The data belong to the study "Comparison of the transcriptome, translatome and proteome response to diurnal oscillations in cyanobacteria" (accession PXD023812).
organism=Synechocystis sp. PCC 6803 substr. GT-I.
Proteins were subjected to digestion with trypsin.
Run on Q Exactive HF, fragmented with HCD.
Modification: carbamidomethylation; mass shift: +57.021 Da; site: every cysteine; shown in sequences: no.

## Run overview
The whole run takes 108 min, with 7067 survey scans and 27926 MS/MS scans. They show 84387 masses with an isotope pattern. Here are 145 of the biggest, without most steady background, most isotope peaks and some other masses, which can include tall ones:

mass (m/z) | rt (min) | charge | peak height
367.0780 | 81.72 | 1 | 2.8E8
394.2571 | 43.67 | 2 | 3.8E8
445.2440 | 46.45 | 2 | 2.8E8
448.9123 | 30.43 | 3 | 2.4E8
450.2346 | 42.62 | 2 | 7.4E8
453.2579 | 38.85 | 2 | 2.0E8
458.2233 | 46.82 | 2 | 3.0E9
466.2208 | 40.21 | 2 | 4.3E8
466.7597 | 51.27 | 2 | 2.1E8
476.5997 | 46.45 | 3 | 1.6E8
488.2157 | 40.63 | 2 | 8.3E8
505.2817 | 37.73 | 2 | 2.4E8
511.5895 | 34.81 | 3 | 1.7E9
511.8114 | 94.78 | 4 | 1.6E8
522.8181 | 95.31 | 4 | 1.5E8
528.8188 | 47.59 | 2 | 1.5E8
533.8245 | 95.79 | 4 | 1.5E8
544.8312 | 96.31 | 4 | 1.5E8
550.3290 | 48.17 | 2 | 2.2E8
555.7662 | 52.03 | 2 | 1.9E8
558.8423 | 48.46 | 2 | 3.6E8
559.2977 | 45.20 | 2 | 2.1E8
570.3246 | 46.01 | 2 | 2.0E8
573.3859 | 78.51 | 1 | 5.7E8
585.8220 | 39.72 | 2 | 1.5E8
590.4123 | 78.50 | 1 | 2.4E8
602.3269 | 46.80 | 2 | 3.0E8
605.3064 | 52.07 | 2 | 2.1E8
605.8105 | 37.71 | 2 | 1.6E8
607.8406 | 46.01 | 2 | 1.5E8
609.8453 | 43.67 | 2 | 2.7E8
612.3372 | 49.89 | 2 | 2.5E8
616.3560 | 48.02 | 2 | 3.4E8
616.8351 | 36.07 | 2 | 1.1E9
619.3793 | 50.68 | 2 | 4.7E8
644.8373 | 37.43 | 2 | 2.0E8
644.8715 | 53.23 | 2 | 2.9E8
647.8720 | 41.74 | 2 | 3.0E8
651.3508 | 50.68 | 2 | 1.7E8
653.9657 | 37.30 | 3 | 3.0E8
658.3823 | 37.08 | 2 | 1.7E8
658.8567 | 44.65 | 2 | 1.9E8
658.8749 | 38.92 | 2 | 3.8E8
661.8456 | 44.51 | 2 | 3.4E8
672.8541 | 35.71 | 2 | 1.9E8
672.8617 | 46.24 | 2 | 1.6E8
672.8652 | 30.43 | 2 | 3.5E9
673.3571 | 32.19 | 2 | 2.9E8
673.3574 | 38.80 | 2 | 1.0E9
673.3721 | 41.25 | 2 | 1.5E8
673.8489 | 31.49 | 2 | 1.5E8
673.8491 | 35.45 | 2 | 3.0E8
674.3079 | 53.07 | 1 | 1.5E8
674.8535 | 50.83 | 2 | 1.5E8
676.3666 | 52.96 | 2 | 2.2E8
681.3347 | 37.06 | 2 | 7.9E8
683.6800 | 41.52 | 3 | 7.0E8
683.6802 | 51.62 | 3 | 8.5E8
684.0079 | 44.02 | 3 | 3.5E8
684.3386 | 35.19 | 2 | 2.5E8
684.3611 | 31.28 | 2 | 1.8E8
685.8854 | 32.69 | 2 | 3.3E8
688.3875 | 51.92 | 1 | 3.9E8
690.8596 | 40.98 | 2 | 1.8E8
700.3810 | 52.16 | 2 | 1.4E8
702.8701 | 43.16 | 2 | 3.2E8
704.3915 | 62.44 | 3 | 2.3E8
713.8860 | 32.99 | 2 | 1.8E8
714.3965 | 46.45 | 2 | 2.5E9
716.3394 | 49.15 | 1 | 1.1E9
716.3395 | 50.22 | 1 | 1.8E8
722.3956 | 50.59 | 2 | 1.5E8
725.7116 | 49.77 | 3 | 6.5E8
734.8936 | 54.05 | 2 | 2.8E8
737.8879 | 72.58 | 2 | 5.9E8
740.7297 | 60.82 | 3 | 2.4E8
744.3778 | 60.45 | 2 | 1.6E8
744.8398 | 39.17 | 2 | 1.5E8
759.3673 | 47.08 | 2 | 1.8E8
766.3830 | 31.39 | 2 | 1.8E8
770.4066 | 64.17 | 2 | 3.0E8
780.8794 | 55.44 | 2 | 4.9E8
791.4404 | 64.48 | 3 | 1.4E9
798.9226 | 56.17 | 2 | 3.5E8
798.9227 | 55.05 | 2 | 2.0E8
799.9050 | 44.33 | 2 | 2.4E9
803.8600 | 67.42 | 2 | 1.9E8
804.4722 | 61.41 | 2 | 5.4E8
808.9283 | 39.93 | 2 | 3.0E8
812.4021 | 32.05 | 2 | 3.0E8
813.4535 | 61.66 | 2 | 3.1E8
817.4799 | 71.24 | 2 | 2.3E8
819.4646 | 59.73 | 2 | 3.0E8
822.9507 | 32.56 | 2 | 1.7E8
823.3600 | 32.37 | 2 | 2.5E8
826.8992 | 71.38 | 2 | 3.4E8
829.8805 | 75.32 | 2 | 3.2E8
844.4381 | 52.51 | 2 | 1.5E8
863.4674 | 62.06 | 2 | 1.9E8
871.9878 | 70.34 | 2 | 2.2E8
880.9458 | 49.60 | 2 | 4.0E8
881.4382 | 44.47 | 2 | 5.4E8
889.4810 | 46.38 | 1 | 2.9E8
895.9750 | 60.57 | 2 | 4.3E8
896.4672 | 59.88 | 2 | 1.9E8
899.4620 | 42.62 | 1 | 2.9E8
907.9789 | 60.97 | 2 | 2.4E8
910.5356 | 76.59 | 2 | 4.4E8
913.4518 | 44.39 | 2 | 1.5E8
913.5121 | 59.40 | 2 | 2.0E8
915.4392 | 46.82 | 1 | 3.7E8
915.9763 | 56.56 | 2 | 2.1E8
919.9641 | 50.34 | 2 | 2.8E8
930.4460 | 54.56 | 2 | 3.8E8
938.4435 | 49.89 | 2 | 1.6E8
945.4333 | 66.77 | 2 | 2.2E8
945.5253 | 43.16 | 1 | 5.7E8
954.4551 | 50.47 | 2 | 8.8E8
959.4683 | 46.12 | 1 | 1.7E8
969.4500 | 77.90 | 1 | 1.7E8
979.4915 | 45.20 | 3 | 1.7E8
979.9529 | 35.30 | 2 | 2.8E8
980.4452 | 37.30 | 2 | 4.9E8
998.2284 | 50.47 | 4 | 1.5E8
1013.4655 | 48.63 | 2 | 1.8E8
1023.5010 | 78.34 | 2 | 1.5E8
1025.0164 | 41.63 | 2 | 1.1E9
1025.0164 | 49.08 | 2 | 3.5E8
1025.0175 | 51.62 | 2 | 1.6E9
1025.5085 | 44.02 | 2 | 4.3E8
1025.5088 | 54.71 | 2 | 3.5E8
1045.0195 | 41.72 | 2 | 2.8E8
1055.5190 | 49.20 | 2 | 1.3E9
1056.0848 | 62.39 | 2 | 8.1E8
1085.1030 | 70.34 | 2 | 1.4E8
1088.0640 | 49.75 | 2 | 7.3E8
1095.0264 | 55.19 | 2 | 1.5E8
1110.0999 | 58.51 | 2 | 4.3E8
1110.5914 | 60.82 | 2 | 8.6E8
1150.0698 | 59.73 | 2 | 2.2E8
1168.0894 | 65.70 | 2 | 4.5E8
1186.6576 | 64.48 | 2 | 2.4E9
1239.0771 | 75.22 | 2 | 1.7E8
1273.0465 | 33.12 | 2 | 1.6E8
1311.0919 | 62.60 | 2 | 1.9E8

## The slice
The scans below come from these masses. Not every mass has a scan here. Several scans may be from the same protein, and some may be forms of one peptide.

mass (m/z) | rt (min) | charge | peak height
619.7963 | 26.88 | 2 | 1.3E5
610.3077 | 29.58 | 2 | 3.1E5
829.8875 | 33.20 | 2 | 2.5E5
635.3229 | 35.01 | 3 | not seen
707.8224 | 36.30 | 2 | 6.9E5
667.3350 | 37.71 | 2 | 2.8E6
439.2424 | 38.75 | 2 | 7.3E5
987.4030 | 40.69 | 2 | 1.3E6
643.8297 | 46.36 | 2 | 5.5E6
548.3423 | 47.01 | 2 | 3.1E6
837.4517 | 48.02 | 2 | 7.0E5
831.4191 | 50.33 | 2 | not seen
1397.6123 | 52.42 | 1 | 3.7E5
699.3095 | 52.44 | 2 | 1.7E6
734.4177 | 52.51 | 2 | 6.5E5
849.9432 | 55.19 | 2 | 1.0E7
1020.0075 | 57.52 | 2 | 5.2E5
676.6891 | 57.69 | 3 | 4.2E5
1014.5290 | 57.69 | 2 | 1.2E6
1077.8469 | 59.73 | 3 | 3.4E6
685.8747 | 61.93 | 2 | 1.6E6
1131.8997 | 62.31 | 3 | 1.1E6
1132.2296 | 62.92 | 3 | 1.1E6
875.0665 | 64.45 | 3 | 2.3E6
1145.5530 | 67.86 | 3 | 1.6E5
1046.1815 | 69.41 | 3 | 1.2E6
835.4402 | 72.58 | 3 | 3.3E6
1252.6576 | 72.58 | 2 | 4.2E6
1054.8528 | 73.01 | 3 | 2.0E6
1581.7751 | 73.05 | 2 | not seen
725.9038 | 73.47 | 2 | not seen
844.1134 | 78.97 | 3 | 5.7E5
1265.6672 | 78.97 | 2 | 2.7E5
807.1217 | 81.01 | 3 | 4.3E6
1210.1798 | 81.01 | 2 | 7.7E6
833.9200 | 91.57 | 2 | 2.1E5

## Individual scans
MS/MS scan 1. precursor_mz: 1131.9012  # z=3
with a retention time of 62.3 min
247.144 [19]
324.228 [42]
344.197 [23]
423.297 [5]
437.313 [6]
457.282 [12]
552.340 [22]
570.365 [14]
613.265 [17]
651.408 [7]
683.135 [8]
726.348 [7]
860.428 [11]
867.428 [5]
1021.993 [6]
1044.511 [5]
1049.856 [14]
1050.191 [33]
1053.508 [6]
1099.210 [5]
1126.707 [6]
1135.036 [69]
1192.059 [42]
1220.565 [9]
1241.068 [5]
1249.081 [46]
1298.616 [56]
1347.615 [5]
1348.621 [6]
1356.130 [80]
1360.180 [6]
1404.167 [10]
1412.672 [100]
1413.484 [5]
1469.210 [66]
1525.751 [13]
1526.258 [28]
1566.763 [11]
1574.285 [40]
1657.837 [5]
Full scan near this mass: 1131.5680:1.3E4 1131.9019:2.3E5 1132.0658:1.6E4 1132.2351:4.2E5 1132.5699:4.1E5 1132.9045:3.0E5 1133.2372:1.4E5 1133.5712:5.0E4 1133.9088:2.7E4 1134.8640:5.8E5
Marked peaks:
860.43  y7
1220.57  y10
1021.99  y16 2+
1135.04  y18 2+
1192.06  y19 2+
1249.08  y20 2+
1298.62  y21 2+
1356.13  y22 2+
1412.67  y23 2+
1469.21  y24 2+
1525.75  y25 2+
1574.29  y26 2+
1049.86  y26 3+
247.14  b2
344.20  b3
457.28  b4
570.37  b5
1347.62  y22-NH3 2+
1404.17  y23-NH3 2+
324.23  PII internal
437.31  PIIL internal
552.34  PIILD internal
651.41  PIILDV internal
1050.19  y26 3+ isotope
1526.26  y25 2+ isotope
Likeliest peptide: VFPIILDVNNPEFYNRLETCVSNNEQLR (prob. 90%)
Source protein: Magnesium-protoporphyrin IX monomethyl ester [oxidative] cyclase 1 (acsF1, P72584)

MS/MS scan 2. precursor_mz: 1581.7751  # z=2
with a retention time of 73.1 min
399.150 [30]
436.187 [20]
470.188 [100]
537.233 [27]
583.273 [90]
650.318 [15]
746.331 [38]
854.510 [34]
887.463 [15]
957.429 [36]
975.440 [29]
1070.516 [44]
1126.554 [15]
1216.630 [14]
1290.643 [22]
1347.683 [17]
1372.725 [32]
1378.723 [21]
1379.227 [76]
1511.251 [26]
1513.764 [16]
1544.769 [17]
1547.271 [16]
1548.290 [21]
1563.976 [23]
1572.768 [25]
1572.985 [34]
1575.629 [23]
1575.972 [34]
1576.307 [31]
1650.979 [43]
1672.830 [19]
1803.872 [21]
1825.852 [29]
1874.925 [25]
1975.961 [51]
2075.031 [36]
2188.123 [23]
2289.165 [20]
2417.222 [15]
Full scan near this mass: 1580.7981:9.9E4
Marked peaks:
436.19  y3
537.23  y4
650.32  y5
1216.63  y10
1372.73  y11
1544.77  y13
1672.83  y14
1803.87  y15
1874.93  y16
1975.96  y17
2075.03  y18
2188.12  y19
2289.17  y20
2417.22  y21
1290.64  y22 2+
1511.25  y27 2+
399.15  b4
470.19  b5
583.27  b6
746.33  b7
975.44  b9
957.43  b9-H2O
1070.52  b10-H2O
1572.77  parent-H2O 2+
Likeliest peptide: (+26)-DGAEALYQTIVTAMQGDRPQVLELTCEK (prob. 90%)
Source protein: UPF0367 protein ssl1972 (ssl1972, P72925)

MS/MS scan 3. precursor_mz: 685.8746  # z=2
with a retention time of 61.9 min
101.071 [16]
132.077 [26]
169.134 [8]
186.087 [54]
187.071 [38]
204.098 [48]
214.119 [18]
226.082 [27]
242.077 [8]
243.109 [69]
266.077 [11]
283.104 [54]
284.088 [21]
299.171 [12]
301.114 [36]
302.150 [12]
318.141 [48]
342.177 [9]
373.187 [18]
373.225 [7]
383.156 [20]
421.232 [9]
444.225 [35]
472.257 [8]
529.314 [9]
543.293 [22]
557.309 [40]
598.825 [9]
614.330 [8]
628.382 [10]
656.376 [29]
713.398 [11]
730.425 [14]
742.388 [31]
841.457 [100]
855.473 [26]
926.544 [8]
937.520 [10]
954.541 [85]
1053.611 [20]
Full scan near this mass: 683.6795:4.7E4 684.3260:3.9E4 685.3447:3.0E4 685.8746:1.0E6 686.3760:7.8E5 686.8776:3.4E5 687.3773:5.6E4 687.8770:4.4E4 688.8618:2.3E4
Marked peaks:
204.10  y2
318.14  y3
472.26  b5
543.29  b6
656.38  b7
713.40  b8
841.46  b9
954.54  b10
1053.61  b11
186.09  y2-H2O
187.07  y2-NH3
301.11  y3-NH3
937.52  b10-NH3
169.13  a2
628.38  a7
926.54  a10
214.12  VN internal
243.11  NQ internal
299.17  LGQ internal
302.15  PGF internal
342.18  VNQ internal
373.19  PGFA internal
444.23  PGFAA internal
557.31  PGFAAL internal
101.07  imm. Q
Likeliest peptide: VPGFAALGQIVNQG (prob. 99%)
Source protein: UPF0367 protein ssl1972 (ssl1972, P72925)

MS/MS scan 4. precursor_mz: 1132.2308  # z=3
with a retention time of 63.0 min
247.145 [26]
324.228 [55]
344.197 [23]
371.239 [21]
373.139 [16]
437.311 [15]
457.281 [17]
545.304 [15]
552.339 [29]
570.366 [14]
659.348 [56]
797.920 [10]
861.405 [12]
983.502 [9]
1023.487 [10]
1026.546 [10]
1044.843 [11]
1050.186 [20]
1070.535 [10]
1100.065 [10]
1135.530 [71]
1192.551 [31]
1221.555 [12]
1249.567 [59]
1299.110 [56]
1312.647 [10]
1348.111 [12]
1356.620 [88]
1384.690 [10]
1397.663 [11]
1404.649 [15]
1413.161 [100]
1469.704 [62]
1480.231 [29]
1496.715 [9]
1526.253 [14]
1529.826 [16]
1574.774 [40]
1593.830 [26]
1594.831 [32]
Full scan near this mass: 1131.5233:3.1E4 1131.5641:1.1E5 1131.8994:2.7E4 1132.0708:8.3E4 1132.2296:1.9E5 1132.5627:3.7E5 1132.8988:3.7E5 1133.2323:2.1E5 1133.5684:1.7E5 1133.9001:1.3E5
Compared with scan 1, the neutral mass is about 0.99 Da heavier. Shared peaks include scan 1's b2, b3, b4 and b5. Moved by the same mass, divided by the ion's charge: scan 1's y7 to 861.41, y10 to 1221.56, y18 2+ to 1135.53, y19 2+ to 1192.55, y20 2+ to 1249.57.
Marked peaks:
545.30  y4
659.35  y5
861.41  y7
1221.56  y10
1135.53  y18 2+
1192.55  y19 2+
1249.57  y20 2+
1299.11  y21 2+
1356.62  y22 2+
1413.16  y23 2+
1469.70  y24 2+
1526.25  y25 2+
1574.77  y26 2+
1050.19  y26 3+
247.15  b2
344.20  b3
457.28  b4
570.37  b5
1348.11  y22-NH3 2+
1404.65  y23-NH3 2+
324.23  PII internal
437.31  PIIL internal
552.34  PIILD internal
Likeliest peptide: VFPIILDVNNPEFYNRLETCVSN(deam)NEQLR (prob. 80%) or VFPIILDVNNPEFYNRLETCVSNN(deam)EQLR (prob. 5%)
Localization is not certain.
Source protein: Magnesium-protoporphyrin IX monomethyl ester [oxidative] cyclase 1 (acsF1, P72584)

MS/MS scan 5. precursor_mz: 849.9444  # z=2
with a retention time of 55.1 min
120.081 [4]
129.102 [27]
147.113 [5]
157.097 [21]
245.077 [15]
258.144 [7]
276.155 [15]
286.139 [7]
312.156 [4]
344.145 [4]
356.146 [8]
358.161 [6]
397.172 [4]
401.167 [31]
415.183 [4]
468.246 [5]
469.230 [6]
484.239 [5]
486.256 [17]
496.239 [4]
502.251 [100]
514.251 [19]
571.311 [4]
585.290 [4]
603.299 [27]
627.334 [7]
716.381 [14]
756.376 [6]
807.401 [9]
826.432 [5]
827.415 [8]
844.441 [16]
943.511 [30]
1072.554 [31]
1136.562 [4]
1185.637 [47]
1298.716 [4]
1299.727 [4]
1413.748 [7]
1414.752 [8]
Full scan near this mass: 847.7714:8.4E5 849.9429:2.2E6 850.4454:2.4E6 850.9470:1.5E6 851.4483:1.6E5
Marked peaks:
147.11  y1
276.16  y2
502.25  y4
603.30  y5
716.38  y6
844.44  y7
943.51  y8
1072.55  y9
1185.64  y10
1298.72  y11
1413.75  y12
157.10  b2
286.14  b3
401.17  b4
514.25  b5
627.33  b6
756.38  b7
484.24  y4-H2O
585.29  y5-H2O
826.43  y7-H2O
827.42  y7-NH3
496.24  b5-H2O
129.10  a2
258.14  a3
486.26  a5
245.08  ED internal
344.15  VED internal
356.15  PEE internal
358.16  EDI internal
1299.73  y11 isotope
1414.75  y12 isotope
Likeliest peptide: GVEDILEVQLTPEEK (prob. 99%)
Source protein: Malate dehydrogenase (mdh, Q55383)

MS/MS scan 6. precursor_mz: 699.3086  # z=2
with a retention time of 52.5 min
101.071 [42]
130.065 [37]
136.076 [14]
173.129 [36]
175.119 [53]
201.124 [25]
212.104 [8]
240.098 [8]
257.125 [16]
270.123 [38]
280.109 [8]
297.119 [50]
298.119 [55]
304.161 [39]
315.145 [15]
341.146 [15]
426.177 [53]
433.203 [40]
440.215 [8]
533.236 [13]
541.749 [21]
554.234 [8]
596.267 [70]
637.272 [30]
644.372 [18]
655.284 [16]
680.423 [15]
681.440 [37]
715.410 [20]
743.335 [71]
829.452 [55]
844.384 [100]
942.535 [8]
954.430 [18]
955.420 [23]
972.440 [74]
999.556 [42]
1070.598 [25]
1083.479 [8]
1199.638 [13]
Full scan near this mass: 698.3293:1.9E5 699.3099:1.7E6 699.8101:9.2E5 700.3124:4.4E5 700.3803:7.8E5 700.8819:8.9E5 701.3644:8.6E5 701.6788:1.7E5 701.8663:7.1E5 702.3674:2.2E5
Marked peaks:
175.12  y1
304.16  y2
433.20  y3
596.27  y4
743.34  y5
844.38  y6
972.44  y7
298.12  b2
426.18  b3
554.23  b4
655.28  b5
954.43  y7-H2O
955.42  y7-NH3
1083.48  y8-NH3
541.75  y8-H2O 2+
280.11  b2-H2O
637.27  b5-H2O
270.12  a2
257.13  QQ internal
315.15  WQ internal
101.07  imm. Q
136.08  imm. Y
Likeliest peptide: (pyro)-QWQQTFYEER (prob. 99%)
Source protein: Acetolactate synthase (ilvG, P73913)

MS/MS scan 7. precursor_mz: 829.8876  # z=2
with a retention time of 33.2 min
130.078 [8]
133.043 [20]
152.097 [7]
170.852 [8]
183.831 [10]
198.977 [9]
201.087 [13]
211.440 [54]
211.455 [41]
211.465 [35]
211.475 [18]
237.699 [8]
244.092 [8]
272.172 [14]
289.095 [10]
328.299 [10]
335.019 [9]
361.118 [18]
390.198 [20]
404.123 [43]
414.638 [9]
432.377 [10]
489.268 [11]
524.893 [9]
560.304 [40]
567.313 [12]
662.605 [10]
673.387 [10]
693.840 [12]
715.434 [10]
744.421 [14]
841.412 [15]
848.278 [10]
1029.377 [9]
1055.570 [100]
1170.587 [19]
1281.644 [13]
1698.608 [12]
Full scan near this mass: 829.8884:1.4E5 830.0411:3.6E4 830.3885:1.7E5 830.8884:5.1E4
Marked peaks:
390.20  y3
489.27  y4
560.30  y5
673.39  y6
744.42  y7
1055.57  y10
201.09  b2
361.12  b3
404.12  CQD internal
567.31  PDVAIA internal
133.04  imm. C(cam)
Likeliest peptide: AECQDPDVAIAVNEK (prob. 99%)
Source protein: Slr0935 protein (slr0935, P74300)

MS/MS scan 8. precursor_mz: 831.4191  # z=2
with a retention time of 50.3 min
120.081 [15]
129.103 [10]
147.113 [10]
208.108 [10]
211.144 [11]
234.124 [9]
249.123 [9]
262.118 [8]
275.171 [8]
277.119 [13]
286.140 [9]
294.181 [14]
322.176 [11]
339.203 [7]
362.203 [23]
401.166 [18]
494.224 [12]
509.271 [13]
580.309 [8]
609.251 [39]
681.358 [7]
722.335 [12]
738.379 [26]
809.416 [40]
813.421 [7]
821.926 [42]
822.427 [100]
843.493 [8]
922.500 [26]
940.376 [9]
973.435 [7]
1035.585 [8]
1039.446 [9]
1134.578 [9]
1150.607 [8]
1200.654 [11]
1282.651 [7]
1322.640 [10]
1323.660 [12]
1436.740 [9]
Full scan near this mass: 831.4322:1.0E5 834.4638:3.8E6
Marked peaks:
940.38  y8
1039.45  y9
211.14  b2
822.43  parent-H2O 2+
Likeliest peptide: LPIWLVSNNM(ox)SESR (prob. 60%)
Source protein: Slr0362 protein (slr0362, Q55579), if the peptide is right

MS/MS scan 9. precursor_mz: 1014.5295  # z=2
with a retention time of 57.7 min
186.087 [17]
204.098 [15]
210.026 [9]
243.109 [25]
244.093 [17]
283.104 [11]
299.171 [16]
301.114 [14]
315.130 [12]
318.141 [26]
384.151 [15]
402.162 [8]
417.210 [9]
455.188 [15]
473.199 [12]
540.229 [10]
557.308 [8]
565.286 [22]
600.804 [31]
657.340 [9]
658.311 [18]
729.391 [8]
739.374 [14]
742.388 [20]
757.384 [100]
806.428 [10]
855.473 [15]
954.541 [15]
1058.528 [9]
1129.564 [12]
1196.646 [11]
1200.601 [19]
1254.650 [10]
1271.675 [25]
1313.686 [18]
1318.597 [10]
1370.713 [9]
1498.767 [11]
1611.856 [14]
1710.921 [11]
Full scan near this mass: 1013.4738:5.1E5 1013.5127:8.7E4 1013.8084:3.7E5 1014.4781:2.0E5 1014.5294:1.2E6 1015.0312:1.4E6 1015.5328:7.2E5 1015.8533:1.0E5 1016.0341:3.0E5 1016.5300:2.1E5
Against scan 3, the neutral mass is about 657.31 Da heavier. Recurring here: scan 3's y2 and y3. Moved by the same mass: that scan's b5 to 1129.56 (b13 here), b6 to 1200.60 (b14 here), b7 to 1313.69 (b15 here), b8 to 1370.71 (b16 here), b9 to 1498.77 (b17 here).
Marked peaks:
204.10  y2
318.14  y3
417.21  y4
1271.68  y13
244.09  b3
315.13  b4
402.16  b5
473.20  b6
658.31  b8
757.38  b9
1058.53  b12
1129.56  b13
565.29  b13 2+
1200.60  b14
600.80  b14 2+
1313.69  b15
657.34  b15 2+
1370.71  b16
1498.77  b17
1611.86  b18
806.43  b18 2+
1710.92  b19
186.09  y2-H2O
301.11  y3-NH3
1254.65  y13-NH3
384.15  b5-H2O
455.19  b6-H2O
739.37  b9-H2O
729.39  a9
243.11  NQ internal
299.17  LGQ internal
557.31  PGFAAL internal
Likeliest peptide: DGAASAGKVPGFAALGQIVNQG (prob. 99%)
Source protein: UPF0367 protein ssl1972 (ssl1972, P72925)

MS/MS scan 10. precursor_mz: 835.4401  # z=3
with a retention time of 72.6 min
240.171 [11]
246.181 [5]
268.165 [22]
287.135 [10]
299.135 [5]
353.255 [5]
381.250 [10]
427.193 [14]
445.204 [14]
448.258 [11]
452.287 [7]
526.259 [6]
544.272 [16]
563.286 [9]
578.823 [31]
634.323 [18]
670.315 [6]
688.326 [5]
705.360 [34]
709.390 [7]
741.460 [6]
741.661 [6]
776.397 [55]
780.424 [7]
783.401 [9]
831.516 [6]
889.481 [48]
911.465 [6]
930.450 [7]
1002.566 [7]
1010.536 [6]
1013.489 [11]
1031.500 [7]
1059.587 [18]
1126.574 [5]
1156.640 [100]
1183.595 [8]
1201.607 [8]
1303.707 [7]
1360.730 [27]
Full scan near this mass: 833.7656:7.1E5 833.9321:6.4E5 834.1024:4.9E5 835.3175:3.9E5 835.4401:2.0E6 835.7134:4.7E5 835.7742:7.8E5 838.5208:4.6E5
Marked peaks:
246.18  y2
448.26  y4
563.29  y5
634.32  y6
705.36  y7
776.40  y8
889.48  y9
1002.57  y10
1059.59  y11
1156.64  y12
578.82  y12 2+
1303.71  y13
1360.73  y14
287.14  b3
445.20  b5
544.27  b6
688.33  b8
930.45  b10
1031.50  b11
1201.61  b13
427.19  b5-H2O
526.26  b6-H2O
670.32  b8-H2O
783.40  b9-H2O
1013.49  b11-H2O
1126.57  b12-H2O
1183.60  b13-H2O
268.17  PGI internal
381.25  PGIL internal
452.29  PGILA internal
Likeliest peptide: SAQSAVGSIETIGFPGILAAADAMVK (prob. 99%)
Source protein: Carboxysome shell protein CcmK4 (ccmK4, P73407)

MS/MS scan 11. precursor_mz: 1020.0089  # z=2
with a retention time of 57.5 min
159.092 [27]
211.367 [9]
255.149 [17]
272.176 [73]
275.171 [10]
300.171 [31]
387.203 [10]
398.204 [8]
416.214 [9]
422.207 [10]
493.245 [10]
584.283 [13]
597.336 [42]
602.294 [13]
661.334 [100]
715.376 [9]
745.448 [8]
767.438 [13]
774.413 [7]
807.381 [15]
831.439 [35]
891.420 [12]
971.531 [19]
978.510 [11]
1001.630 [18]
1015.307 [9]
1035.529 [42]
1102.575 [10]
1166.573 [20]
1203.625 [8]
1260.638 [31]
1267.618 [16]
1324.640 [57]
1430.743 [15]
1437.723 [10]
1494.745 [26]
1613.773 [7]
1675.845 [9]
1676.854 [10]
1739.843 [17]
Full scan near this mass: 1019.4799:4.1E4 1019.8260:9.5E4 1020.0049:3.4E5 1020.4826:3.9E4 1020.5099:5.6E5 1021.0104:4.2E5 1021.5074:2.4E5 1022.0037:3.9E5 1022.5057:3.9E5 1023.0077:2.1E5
Marked peaks:
275.17  y3
422.21  y4
493.25  y5
661.33  y7
774.41  y8
831.44  y9
978.51  y10
1035.53  y11
1166.57  y12
1267.62  y13
1324.64  y14
1437.72  y15
1494.75  y16
1739.84  y19
300.17  b2
387.20  b3
602.29  b6
715.38  b7
597.34  y7-CH4SO
767.44  y9-CH4SO
971.53  y11-CH4SO
1102.58  y12-CH4SO
1203.63  y13-CH4SO
1260.64  y14-CH4SO
1430.74  y16-CH4SO
1675.85  y19-CH4SO
584.28  b6-H2O
272.18  a2
159.09  imm. W
1676.85  y19-CH4SO isotope
Likeliest peptide: WISSAGLGTMGFGLPAAM(ox)GAK (prob. 99%)
Source protein: Acetolactate synthase (ilvG, P73913)

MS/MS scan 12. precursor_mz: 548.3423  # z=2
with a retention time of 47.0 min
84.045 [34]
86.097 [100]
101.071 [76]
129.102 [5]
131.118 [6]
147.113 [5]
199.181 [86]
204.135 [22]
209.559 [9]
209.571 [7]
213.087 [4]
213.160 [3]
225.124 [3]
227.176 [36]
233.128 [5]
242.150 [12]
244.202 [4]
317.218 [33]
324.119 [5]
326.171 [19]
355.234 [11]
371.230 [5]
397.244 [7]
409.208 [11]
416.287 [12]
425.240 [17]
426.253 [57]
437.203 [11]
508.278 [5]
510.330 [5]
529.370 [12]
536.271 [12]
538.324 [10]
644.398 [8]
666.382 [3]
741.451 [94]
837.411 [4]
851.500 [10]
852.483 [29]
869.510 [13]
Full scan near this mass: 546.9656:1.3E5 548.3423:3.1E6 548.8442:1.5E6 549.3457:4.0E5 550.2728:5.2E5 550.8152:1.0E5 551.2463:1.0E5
Marked peaks:
147.11  y1
204.14  y2
317.22  y3
416.29  y4
529.37  y5
644.40  y6
741.45  y7
371.23  y7 2+
869.51  y8
227.18  b2
355.23  b3
129.10  y1-H2O
851.50  y8-H2O
852.48  y8-NH3
426.25  y8-H2O 2+
199.18  a2
213.09  PD internal
213.16  LV internal
242.15  LQ internal
326.17  PDL internal
425.24  PDLV internal
538.32  PDLVL internal
84.05  imm. Q-NH3
86.10  imm. L/I
101.07  imm. Q
Likeliest peptide: LLQPDLVLGK (prob. 99%)
Source protein: Slr0362 protein (slr0362, Q55579)

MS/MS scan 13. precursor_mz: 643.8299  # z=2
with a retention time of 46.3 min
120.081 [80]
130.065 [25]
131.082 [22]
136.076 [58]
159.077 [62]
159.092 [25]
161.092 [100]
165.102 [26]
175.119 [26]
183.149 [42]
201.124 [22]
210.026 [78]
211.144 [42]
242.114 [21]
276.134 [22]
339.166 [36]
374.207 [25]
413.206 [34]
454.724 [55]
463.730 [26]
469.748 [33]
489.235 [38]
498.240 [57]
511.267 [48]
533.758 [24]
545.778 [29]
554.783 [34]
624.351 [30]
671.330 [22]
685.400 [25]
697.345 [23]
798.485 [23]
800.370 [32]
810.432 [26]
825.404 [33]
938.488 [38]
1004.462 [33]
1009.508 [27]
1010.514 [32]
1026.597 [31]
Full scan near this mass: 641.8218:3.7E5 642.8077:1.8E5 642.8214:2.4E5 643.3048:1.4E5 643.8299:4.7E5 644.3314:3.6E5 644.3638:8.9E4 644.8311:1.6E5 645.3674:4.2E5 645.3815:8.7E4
Marked peaks:
161.09  y2
800.37  y7
211.14  b2
374.21  b3
624.35  b5
810.43  b6
938.49  b7
469.75  b7 2+
511.27  b8-H2O 2+
554.78  b9-H2O 2+
183.15  a2
697.35  PYLHW internal
825.40  PYLHWQ internal
136.08  imm. Y
159.09  imm. W
Likeliest peptide: LPYLHWQTSAA (prob. 99%)
Source protein: 3-isopropylmalate dehydratase small subunit (leuD, P74207)

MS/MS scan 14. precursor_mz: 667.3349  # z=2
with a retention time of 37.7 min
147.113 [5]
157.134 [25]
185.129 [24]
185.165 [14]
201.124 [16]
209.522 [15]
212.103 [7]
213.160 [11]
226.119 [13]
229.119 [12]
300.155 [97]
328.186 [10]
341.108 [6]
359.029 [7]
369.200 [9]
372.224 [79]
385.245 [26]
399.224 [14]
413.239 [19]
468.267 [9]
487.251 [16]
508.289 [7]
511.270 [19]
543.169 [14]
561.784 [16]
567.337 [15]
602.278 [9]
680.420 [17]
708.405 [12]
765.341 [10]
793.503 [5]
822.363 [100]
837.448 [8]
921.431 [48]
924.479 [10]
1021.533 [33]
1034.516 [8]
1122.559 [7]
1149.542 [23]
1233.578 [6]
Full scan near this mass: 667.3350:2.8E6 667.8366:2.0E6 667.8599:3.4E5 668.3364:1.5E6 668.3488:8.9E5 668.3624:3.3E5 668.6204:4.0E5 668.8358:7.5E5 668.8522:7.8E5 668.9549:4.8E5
Marked peaks:
147.11  y1
372.22  y3
487.25  y4
602.28  y5
765.34  y6
822.36  y7
921.43  y8
1034.52  y9
1149.54  y10
185.13  b2
300.16  b3
413.24  b4
157.13  a2
385.25  a4
185.17  LV-CO internal
201.12  DL-CO internal
213.16  LV internal
226.12  PQ internal
229.12  DL internal
328.19  DLV internal
399.22  ADLV internal
Likeliest peptide: LADLVGYDDPQK (prob. 99%)
Source protein: Slr0930 protein (slr0930, Q55502)

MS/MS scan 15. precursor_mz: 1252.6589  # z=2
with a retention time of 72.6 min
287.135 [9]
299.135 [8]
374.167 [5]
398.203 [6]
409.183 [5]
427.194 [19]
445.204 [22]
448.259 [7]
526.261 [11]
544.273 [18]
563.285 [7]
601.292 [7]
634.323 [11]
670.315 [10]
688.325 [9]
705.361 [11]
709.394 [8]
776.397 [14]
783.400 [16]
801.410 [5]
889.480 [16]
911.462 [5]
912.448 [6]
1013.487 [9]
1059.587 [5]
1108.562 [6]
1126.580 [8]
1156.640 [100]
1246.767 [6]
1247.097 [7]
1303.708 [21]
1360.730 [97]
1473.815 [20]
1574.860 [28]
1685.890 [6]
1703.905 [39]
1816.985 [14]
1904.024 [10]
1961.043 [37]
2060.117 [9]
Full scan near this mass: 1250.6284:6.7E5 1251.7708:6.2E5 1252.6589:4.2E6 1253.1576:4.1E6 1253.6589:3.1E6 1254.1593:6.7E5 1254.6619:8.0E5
The same neutral mass as scan 10, in a different charge state and at about the same time. Recurring here: scan 10's y6, y7, y8, y9, y11, y12, y13 and y14.
Marked peaks:
448.26  y4
563.29  y5
634.32  y6
705.36  y7
776.40  y8
889.48  y9
1059.59  y11
1156.64  y12
1303.71  y13
1360.73  y14
1473.82  y15
1574.86  y16
1703.91  y17
1816.99  y18
1904.02  y19
1961.04  y20
2060.12  y21
287.14  b3
374.17  b4
445.20  b5
544.27  b6
601.29  b7
688.33  b8
801.41  b9
1685.89  y17-H2O
427.19  b5-H2O
526.26  b6-H2O
670.32  b8-H2O
783.40  b9-H2O
912.45  b10-H2O
1013.49  b11-H2O
1126.58  b12-H2O
Likeliest peptide: SAQSAVGSIETIGFPGILAAADAMVK (prob. 99%)
Source protein: Carboxysome shell protein CcmK4 (ccmK4, P73407)

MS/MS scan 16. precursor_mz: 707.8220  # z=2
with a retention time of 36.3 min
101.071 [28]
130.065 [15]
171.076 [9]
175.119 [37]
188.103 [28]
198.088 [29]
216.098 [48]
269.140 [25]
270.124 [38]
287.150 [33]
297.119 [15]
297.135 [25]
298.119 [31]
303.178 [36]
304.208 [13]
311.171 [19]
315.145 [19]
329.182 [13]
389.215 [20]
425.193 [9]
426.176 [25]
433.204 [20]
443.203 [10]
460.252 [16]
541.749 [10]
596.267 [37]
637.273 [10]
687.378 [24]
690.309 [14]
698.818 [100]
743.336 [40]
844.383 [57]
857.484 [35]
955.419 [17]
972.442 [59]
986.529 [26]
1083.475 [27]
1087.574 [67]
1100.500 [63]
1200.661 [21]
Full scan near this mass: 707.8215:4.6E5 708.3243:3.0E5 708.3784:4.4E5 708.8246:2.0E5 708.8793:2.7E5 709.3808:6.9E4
Against scan 6, this peptide measures about 17.03 Da heavier. Shared peaks include that scan's y1, y3, y4, y5, y6 and y7. Moved by the same mass: that scan's b2 to 315.15, b3 to 443.20.
Marked peaks:
175.12  y1
433.20  y3
596.27  y4
743.34  y5
844.38  y6
972.44  y7
1100.50  y8
315.15  b2
443.20  b3
955.42  y7-NH3
1083.48  y8-NH3
541.75  y8-H2O 2+
297.14  b2-H2O
298.12  b2-NH3
425.19  b3-H2O
426.18  b3-NH3
101.07  a1
287.15  a2
698.82  parent-H2O 2+
Likeliest peptide: QWQQTFYEER (prob. 99%)
Source protein: Acetolactate synthase (ilvG, P73913)
Probably co-isolated: NTITEGINLANQK, charge 2, m/z 708.38; its peaks: b2 216.10, b3 329.18, y3 389.22, y4 460.25, y6 687.38, y8 857.48, y9 986.53, y10 1087.57, y11 1200.66

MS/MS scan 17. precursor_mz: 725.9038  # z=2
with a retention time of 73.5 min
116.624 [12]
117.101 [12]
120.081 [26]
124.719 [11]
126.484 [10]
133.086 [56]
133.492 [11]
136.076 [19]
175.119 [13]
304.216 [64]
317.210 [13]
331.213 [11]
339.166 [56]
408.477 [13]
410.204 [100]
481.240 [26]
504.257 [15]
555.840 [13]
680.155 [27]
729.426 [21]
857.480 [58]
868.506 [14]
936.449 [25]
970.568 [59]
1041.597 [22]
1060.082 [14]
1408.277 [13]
Marked peaks:
175.12  y1
729.43  y6
857.48  y7
970.57  y8
1041.60  y9
339.17  b3
410.20  b4
481.24  b5
Likeliest peptide: (pyro)-QINAALQLLEQAR (prob. 99%)
Source protein: Acetolactate synthase (ilvG, P73913)

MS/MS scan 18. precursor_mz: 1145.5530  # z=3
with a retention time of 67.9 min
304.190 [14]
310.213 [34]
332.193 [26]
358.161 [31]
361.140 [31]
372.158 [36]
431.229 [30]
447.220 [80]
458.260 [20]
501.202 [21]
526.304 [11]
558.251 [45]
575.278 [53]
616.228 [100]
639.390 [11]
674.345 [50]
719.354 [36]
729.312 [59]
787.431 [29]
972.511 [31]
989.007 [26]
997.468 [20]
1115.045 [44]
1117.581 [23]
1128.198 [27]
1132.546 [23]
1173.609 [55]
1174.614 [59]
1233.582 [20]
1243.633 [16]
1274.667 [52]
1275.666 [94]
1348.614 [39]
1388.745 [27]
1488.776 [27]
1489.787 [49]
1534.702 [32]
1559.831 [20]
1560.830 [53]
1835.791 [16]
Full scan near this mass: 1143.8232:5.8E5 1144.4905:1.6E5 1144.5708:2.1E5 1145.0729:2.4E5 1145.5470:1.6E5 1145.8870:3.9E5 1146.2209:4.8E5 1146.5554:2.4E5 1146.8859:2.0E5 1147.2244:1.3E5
Marked peaks:
332.19  y3
447.22  y4
575.28  y5
674.35  y6
787.43  y7
972.51  y9
1132.55  y10
1233.58  y11
1348.61  y12
1534.70  y13
431.23  b4
1243.63  b12
558.25  y5-NH3
526.30  b5-H2O
639.39  b6-H2O
310.21  PVI internal
Likeliest peptide: SFPVILSDGAQQMLLDGQWDTCGQLVQN(deam)QGK (prob. 90%)
Source protein: 3-isopropylmalate dehydratase small subunit (leuD, P74207)

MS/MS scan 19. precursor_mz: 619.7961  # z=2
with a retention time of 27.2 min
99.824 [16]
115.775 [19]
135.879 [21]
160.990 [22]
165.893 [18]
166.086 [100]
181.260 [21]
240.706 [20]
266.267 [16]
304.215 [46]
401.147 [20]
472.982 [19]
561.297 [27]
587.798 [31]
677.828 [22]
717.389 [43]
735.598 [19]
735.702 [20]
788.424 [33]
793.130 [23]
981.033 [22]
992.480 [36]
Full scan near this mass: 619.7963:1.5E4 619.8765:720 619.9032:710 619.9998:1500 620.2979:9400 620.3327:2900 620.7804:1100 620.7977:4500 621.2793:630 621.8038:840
Marked peaks:
561.30  y5
717.39  y7
788.42  y8
992.48  y10
587.80  parent-CH4SO 2+
Likeliest peptide: VM(ox)GM(ox)AGVLDSAR (prob. 90%)
Source protein: Malate dehydrogenase (mdh, Q55383)

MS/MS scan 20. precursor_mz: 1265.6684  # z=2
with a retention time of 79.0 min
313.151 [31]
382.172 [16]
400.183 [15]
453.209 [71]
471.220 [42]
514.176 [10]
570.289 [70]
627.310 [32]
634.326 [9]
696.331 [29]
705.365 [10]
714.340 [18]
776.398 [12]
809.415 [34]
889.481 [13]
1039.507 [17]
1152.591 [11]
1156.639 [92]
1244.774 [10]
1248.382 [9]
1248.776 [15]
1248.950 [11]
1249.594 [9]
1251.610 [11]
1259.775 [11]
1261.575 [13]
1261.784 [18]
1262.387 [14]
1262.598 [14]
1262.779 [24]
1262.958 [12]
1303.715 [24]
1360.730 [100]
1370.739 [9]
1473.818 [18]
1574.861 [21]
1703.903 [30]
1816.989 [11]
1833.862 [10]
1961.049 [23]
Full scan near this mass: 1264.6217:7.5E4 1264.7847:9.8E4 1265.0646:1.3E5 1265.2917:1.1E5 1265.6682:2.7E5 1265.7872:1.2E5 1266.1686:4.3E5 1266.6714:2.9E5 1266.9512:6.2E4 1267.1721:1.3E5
Relative to scan 15, the neutral mass is about 26.02 Da heavier. Recurring here: that scan's y12, y13, y14, y15, y16, y17, y18 and y20. Moved by the same mass: that scan's b3 to 313.15, b4 to 400.18, b5 to 471.22, b6 to 570.29, b7 to 627.31.
Marked peaks:
634.33  y6
705.37  y7
776.40  y8
889.48  y9
1156.64  y12
1303.72  y13
1360.73  y14
1473.82  y15
1574.86  y16
1703.90  y17
1816.99  y18
1961.05  y20
313.15  b3
400.18  b4
471.22  b5
570.29  b6
627.31  b7
714.34  b8
382.17  b4-H2O
453.21  b5-H2O
696.33  b8-H2O
809.42  b9-H2O
1039.51  b11-H2O
1152.59  b12-H2O
Likeliest peptide: (+26)-SAQSAVGSIETIGFPGILAAADAMVK (prob. 90%)
Source protein: Carboxysome shell protein CcmK4 (ccmK4, P73407)

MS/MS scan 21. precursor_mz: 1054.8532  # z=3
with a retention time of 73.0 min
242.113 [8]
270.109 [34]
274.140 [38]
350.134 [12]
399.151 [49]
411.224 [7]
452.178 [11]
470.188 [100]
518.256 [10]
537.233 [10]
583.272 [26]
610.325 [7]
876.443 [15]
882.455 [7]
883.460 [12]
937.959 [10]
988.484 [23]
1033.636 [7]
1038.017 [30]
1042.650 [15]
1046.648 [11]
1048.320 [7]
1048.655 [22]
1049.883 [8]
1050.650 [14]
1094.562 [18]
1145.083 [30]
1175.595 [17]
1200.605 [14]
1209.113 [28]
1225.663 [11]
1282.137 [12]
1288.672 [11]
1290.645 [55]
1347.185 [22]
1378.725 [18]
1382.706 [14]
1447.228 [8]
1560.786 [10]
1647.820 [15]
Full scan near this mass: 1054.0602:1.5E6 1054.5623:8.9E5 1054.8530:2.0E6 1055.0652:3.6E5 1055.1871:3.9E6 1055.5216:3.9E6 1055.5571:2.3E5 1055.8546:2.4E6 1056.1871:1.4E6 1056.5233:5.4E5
Marked peaks:
537.23  y4
937.96  y16 2+
988.48  y17 2+
1038.02  y18 2+
1094.56  y19 2+
1145.08  y20 2+
1209.11  y21 2+
1290.65  y22 2+
1347.19  y23 2+
1382.71  y24 2+
1447.23  y25 2+
270.11  b3
399.15  b4
470.19  b5
583.27  b6
1200.61  y21-NH3 2+
1282.14  y22-NH3 2+
452.18  b5-H2O
242.11  a3
Likeliest peptide: (+26)-DGAEALYQTIVTAMQGDRPQVLELTCEK (prob. 35%)
Source protein: UPF0367 protein ssl1972 (ssl1972, P72925), if the peptide is right

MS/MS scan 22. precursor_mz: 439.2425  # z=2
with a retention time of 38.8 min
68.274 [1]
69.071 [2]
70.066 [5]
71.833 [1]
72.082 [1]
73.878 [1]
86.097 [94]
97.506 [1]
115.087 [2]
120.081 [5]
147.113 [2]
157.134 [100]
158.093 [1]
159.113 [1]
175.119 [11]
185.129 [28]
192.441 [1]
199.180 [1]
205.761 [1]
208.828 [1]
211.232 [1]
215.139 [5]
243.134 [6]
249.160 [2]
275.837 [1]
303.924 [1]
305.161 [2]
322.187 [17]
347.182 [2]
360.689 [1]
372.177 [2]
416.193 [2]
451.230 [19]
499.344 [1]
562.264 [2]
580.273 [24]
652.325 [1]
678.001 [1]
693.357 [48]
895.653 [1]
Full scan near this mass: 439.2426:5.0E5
Marked peaks:
175.12  y1
322.19  y2
451.23  y3
580.27  y4
693.36  y5
347.18  y5 2+
185.13  b2
158.09  y1-NH3
305.16  y2-NH3
562.26  y4-H2O
157.13  a2
215.14  LE-CO internal
243.13  LE internal
372.18  LEE internal
86.10  imm. L/I
120.08  imm. F
Likeliest peptide: AILEEFR (prob. 99%)
Source protein: Magnesium-protoporphyrin IX monomethyl ester [oxidative] cyclase 1 (acsF1, P72584)

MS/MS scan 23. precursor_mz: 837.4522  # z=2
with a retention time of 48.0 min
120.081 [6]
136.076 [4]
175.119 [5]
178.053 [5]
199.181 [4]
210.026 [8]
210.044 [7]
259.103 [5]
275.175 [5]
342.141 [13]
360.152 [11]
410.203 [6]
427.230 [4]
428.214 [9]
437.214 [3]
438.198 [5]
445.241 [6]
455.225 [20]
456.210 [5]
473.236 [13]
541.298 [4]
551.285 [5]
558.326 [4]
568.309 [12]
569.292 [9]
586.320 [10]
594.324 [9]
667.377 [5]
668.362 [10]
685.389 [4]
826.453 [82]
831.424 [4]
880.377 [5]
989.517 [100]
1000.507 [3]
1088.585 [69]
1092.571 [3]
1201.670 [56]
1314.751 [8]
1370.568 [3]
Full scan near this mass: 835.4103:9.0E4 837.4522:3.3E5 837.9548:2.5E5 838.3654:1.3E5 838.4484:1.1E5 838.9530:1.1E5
Marked peaks:
175.12  y1
826.45  y8
989.52  y9
1088.59  y10
1201.67  y11
1314.75  y12
259.10  b3
360.15  b4
473.24  b5
586.32  b6
685.39  b7
342.14  b4-H2O
455.23  b5-H2O
456.21  b5-NH3
568.31  b6-H2O
569.29  b6-NH3
667.38  b7-H2O
668.36  b7-NH3
831.42  b8-NH3
445.24  a5
558.33  a6
427.23  NALQ internal
136.08  imm. Y
Likeliest peptide: SGNTLLVYPANALQGR (prob. 90%)
Source protein: Slr0935 protein (slr0935, P74300)

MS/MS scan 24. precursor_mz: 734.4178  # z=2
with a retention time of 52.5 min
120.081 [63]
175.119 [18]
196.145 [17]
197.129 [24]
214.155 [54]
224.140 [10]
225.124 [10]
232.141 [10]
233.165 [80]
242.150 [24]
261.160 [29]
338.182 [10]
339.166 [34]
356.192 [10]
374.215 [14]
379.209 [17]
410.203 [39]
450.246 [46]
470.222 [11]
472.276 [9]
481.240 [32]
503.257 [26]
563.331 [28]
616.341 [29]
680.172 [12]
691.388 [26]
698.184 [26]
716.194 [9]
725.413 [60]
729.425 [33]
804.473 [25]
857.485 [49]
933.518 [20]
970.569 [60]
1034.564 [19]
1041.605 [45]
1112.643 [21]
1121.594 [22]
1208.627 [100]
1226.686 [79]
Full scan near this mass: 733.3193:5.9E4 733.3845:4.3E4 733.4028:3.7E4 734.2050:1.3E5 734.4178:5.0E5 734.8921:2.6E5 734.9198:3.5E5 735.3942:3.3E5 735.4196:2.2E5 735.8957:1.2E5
Against scan 17, this peptide measures about 17.03 Da heavier. Recurring here: that scan's y1, y6, y7, y8 and y9. Shifted by that mass: that scan's b3 to 356.19.
Marked peaks:
175.12  y1
374.22  y3
503.26  y4
616.34  y5
729.43  y6
857.49  y7
970.57  y8
1041.61  y9
1112.64  y10
1226.69  y11
242.15  b2
356.19  b3
224.14  b2-H2O
225.12  b2-NH3
338.18  b3-H2O
339.17  b3-NH3
410.20  b4-NH3
481.24  b5-NH3
214.16  a2
725.41  parent-H2O 2+
Likeliest peptide: QINAALQLLEQAR (prob. 99%)
Source protein: Acetolactate synthase (ilvG, P73913)
Probably co-isolated: FLSSTELQIAFGR, charge 2, m/z 734.89; its peaks: y2 232.14, b2 261.16, y3 379.21, y4 450.25, y5 563.33, y6 691.39, y7 804.47, y8 933.52, y9 1034.56, y10 1121.59, y11 1208.63

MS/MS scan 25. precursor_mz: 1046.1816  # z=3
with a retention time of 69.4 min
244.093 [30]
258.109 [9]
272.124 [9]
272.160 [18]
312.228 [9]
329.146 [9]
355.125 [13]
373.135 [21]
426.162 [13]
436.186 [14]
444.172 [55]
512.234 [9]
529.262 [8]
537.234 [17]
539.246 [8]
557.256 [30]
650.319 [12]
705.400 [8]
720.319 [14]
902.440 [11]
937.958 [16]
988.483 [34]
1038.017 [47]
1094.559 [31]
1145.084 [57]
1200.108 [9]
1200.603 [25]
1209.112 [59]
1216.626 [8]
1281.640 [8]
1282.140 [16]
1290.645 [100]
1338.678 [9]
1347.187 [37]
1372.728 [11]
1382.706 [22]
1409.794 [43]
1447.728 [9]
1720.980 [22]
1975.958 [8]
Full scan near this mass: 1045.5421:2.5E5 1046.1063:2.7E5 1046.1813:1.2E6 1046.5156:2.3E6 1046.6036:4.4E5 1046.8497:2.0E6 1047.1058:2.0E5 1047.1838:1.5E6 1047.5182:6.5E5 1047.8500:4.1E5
Compared with scan 2, the neutral mass is about 26.01 Da lighter. Recurring here: scan 2's y3, y4, y5, y10, y11, y17 and y22 2+. Moved by the same mass: that scan's b4 to 373.14, b5 to 444.17, b6 to 557.26, b7 to 720.32.
Marked peaks:
436.19  y3
537.23  y4
650.32  y5
1216.63  y10
1372.73  y11
902.44  y15 2+
937.96  y16 2+
1975.96  y17
988.48  y17 2+
1038.02  y18 2+
1094.56  y19 2+
1145.08  y20 2+
1209.11  y21 2+
1290.65  y22 2+
1347.19  y23 2+
1382.71  y24 2+
244.09  b3
373.14  b4
444.17  b5
557.26  b6
720.32  b7
1200.11  y21-H2O 2+
1200.60  y21-NH3 2+
1281.64  y22-H2O 2+
1282.14  y22-NH3 2+
1338.68  y23-NH3 2+
355.13  b4-H2O
426.16  b5-H2O
539.25  b6-H2O
529.26  a6
258.11  GAE internal
272.12  AEA internal
272.16  VTA internal
329.15  GAEA internal
Likeliest peptide: DGAEALYQTIVTAMQGDRPQVLELTCEK (prob. 99%)
Source protein: UPF0367 protein ssl1972 (ssl1972, P72925)

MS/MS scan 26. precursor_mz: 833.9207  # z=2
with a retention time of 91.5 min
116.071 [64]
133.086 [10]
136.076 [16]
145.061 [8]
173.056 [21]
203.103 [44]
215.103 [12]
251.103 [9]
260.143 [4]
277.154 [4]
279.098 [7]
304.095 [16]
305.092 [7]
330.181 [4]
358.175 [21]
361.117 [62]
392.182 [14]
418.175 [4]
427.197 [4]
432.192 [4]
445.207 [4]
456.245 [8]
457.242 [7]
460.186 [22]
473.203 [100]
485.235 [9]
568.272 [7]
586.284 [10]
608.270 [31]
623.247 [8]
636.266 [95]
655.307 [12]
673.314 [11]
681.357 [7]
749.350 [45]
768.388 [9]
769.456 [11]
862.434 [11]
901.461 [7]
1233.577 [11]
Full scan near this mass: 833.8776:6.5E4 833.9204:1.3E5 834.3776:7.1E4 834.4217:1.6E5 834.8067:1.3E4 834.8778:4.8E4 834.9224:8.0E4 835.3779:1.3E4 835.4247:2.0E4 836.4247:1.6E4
Marked peaks:
116.07  y1
203.10  y2
901.46  y9
456.25  y5-H2O
358.18  b3-NH3
473.20  b4-NH3
636.27  b5-NH3
749.35  b6-NH3
862.43  b7-NH3
1233.58  b11-NH3
215.10  VD internal
251.10  DY-CO internal
277.15  YL internal
279.10  DY internal
392.18  DYL internal
136.08  imm. Y
Likeliest peptide: QFVDYLIGEQGLTSP (prob. 60%)
Source protein: Slr0930 protein (slr0930, Q55502), if the peptide is right

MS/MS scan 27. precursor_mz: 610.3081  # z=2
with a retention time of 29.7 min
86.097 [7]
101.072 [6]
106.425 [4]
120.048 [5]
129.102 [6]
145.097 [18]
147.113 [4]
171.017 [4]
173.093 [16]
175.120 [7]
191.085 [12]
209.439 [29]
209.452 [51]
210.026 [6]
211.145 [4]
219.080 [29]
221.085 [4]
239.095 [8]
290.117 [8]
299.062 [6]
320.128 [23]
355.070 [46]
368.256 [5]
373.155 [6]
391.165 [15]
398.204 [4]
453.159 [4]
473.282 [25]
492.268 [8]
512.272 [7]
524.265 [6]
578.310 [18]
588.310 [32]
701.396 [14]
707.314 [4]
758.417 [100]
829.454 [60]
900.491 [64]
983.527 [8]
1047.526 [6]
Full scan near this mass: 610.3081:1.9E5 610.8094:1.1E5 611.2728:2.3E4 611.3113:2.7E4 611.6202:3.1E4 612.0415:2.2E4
Marked peaks:
175.12  y1
473.28  y4
588.31  y5
701.40  y6
758.42  y7
829.45  y8
900.49  y9
1047.53  y10
524.27  y10 2+
173.09  b2
320.13  b3
391.17  b4
983.53  y10-CH4SO
492.27  y10-CH4SO 2+
373.16  b4-H2O
398.20  b5-CH4SO
145.10  a2
578.31  parent-CH4SO 2+
191.09  AM(ox)-CO internal
219.08  AM(ox) internal
290.12  AM(ox)A internal
86.10  imm. L/I
Likeliest peptide: TAM(ox)AAGIDAINR (prob. 99%)
Source protein: Carboxysome shell protein CcmK4 (ccmK4, P73407)

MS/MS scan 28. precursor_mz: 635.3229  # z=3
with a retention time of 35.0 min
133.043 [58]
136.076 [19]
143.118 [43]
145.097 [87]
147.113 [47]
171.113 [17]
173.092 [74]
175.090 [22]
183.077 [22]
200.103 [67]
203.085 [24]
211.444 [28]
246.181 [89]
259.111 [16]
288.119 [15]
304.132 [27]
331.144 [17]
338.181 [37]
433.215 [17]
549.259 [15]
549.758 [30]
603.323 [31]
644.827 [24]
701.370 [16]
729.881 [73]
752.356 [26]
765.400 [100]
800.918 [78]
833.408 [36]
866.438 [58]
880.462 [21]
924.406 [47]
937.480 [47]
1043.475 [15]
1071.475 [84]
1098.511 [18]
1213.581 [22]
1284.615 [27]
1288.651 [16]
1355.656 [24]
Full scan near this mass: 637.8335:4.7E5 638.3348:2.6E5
Marked peaks:
147.11  y1
246.18  y2
1288.65  y12
644.83  y12 2+
701.37  y13 2+
729.88  y14 2+
765.40  y15 2+
800.92  y16 2+
866.44  y17 2+
173.09  b2
304.13  b3
145.10  a2
143.12  GI-CO internal
171.11  GI internal
175.09  AM-CO internal
200.10  AAG internal
203.09  AM internal
288.12  TEG internal
331.14  MAAG internal
Likeliest peptide: TAMAAGIDAINRTEGADVK (prob. 90%)
Source protein: Carboxysome shell protein CcmK4 (ccmK4, P73407)

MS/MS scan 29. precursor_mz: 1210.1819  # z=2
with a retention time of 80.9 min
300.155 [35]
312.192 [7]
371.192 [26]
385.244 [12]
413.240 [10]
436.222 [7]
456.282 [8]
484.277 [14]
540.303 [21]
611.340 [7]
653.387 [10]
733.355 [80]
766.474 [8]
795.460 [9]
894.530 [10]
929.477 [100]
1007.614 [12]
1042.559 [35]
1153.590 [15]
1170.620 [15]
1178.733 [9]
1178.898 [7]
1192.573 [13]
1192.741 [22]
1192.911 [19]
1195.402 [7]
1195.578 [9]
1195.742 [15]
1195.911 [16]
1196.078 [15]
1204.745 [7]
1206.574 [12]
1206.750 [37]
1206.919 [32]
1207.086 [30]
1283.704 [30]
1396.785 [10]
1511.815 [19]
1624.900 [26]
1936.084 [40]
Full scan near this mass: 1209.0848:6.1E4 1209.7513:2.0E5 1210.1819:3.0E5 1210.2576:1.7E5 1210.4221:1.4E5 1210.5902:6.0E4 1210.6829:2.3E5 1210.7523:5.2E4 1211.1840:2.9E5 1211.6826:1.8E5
Marked peaks:
436.22  y4
733.36  y7
929.48  y9
1042.56  y10
1170.62  y11
1283.70  y12
1396.79  y13
1511.82  y14
1624.90  y15
1936.08  y18
300.16  b3
413.24  b4
484.28  b5
795.46  b8
1153.59  y11-NH3
385.24  a4
456.28  a5
312.19  PTI internal
371.19  ADIA internal
540.30  PTILD internal
653.39  PTILDI internal
Likeliest peptide: LADIAPTILDILQLPVPAEMTGK (prob. 99%)
Source protein: 2,3-bisphosphoglycerate-independent phosphoglycerate mutase (gpmI, P74507)

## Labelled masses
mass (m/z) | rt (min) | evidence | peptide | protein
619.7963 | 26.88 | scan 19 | VM(ox)GM(ox)AGVLDSAR | mdh
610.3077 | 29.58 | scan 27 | TAM(ox)AAGIDAINR | ccmK4
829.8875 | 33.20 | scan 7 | AECQDPDVAIAVNEK | Slr0935 protein (P74300)
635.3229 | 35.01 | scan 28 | TAMAAGIDAINRTEGADVK | ccmK4
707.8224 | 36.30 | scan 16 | QWQQTFYEER | ilvG
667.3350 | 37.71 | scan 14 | LADLVGYDDPQK | Slr0930 protein (Q55502)
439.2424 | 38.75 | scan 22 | AILEEFR | acsF1
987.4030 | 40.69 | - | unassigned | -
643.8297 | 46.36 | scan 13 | LPYLHWQTSAA | leuD
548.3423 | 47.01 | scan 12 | LLQPDLVLGK | Slr0362 protein (Q55579)
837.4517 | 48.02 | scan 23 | SGNTLLVYPANALQGR | Slr0935 protein (P74300)
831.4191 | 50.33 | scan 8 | LPIWLVSNNM(ox)SESR (uncertain) | Slr0362 protein (Q55579), if the peptide is right
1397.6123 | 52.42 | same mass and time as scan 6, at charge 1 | (pyro)-QWQQTFYEER | ilvG
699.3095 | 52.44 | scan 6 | (pyro)-QWQQTFYEER | ilvG
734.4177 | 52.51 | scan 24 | QINAALQLLEQAR | ilvG
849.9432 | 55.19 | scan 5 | GVEDILEVQLTPEEK | mdh
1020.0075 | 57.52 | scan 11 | WISSAGLGTMGFGLPAAM(ox)GAK | ilvG
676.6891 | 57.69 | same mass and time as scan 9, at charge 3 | DGAASAGKVPGFAALGQIVNQG | ssl1972
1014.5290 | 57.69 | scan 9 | DGAASAGKVPGFAALGQIVNQG | ssl1972
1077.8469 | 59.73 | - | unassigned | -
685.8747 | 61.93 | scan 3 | VPGFAALGQIVNQG | ssl1972
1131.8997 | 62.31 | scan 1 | VFPIILDVNNPEFYNRLETCVSNNEQLR | acsF1
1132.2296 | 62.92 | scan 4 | VFPIILDVNNPEFYNRLETCVSN(deam)NEQLR (site uncertain) | acsF1
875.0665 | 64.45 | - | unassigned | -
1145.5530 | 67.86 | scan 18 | SFPVILSDGAQQMLLDGQWDTCGQLVQN(deam)QGK | leuD
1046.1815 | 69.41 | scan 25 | DGAEALYQTIVTAMQGDRPQVLELTCEK | ssl1972
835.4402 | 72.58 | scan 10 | SAQSAVGSIETIGFPGILAAADAMVK | ccmK4
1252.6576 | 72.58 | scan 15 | SAQSAVGSIETIGFPGILAAADAMVK | ccmK4
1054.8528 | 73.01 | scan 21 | (+26)-DGAEALYQTIVTAMQGDRPQVLELTCEK (only a guess) | ssl1972, if the peptide is right
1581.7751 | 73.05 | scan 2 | (+26)-DGAEALYQTIVTAMQGDRPQVLELTCEK | ssl1972
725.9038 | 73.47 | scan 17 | (pyro)-QINAALQLLEQAR | ilvG
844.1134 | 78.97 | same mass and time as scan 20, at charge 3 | (+26)-SAQSAVGSIETIGFPGILAAADAMVK | ccmK4
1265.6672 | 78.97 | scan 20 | (+26)-SAQSAVGSIETIGFPGILAAADAMVK | ccmK4
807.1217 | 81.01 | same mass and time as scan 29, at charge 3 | LADIAPTILDILQLPVPAEMTGK | gpmI
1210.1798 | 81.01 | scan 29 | LADIAPTILDILQLPVPAEMTGK | gpmI
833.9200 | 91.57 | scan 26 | QFVDYLIGEQGLTSP (uncertain) | Slr0930 protein (Q55502), if the peptide is right

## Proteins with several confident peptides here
- Scans 1, 4 and 22: 2 peptides of Magnesium-protoporphyrin IX monomethyl ester [oxidative] cyclase 1 (acsF1, P72584). These scans cover residues 52-58 and 285-312 of its 358 residues.
- Scans 2, 3, 9 and 25: 3 peptides of UPF0367 protein ssl1972 (ssl1972, P72925). These scans cover residues 23-50 and 72-93 of its 93 residues. Scan 21 may belong here too.
- Scans 5 and 19: 2 peptides of Malate dehydrogenase (mdh, Q55383). These scans cover residues 151-162 and 286-300 of its 324 residues.
- Scans 6, 11, 16, 17 and 24: 3 peptides of Acetolactate synthase (ilvG, P73913). These scans cover residues 215-227, 432-452 and 501-510 of its 621 residues.
- Scans 7 and 23: 2 peptides of Slr0935 protein (slr0935, P74300). These scans cover residues 108-122 and 129-144 of its 152 residues.
- Scans 10, 15, 20, 27 and 28: 3 peptides of Carboxysome shell protein CcmK4 (ccmK4, P73407). These scans cover residues 2-27 and 57-75 of its 112 residues.
- Scans 13 and 18: 2 peptides of 3-isopropylmalate dehydratase small subunit (leuD, P74207). These scans cover residues 152-182 and 190-200 of its 200 residues.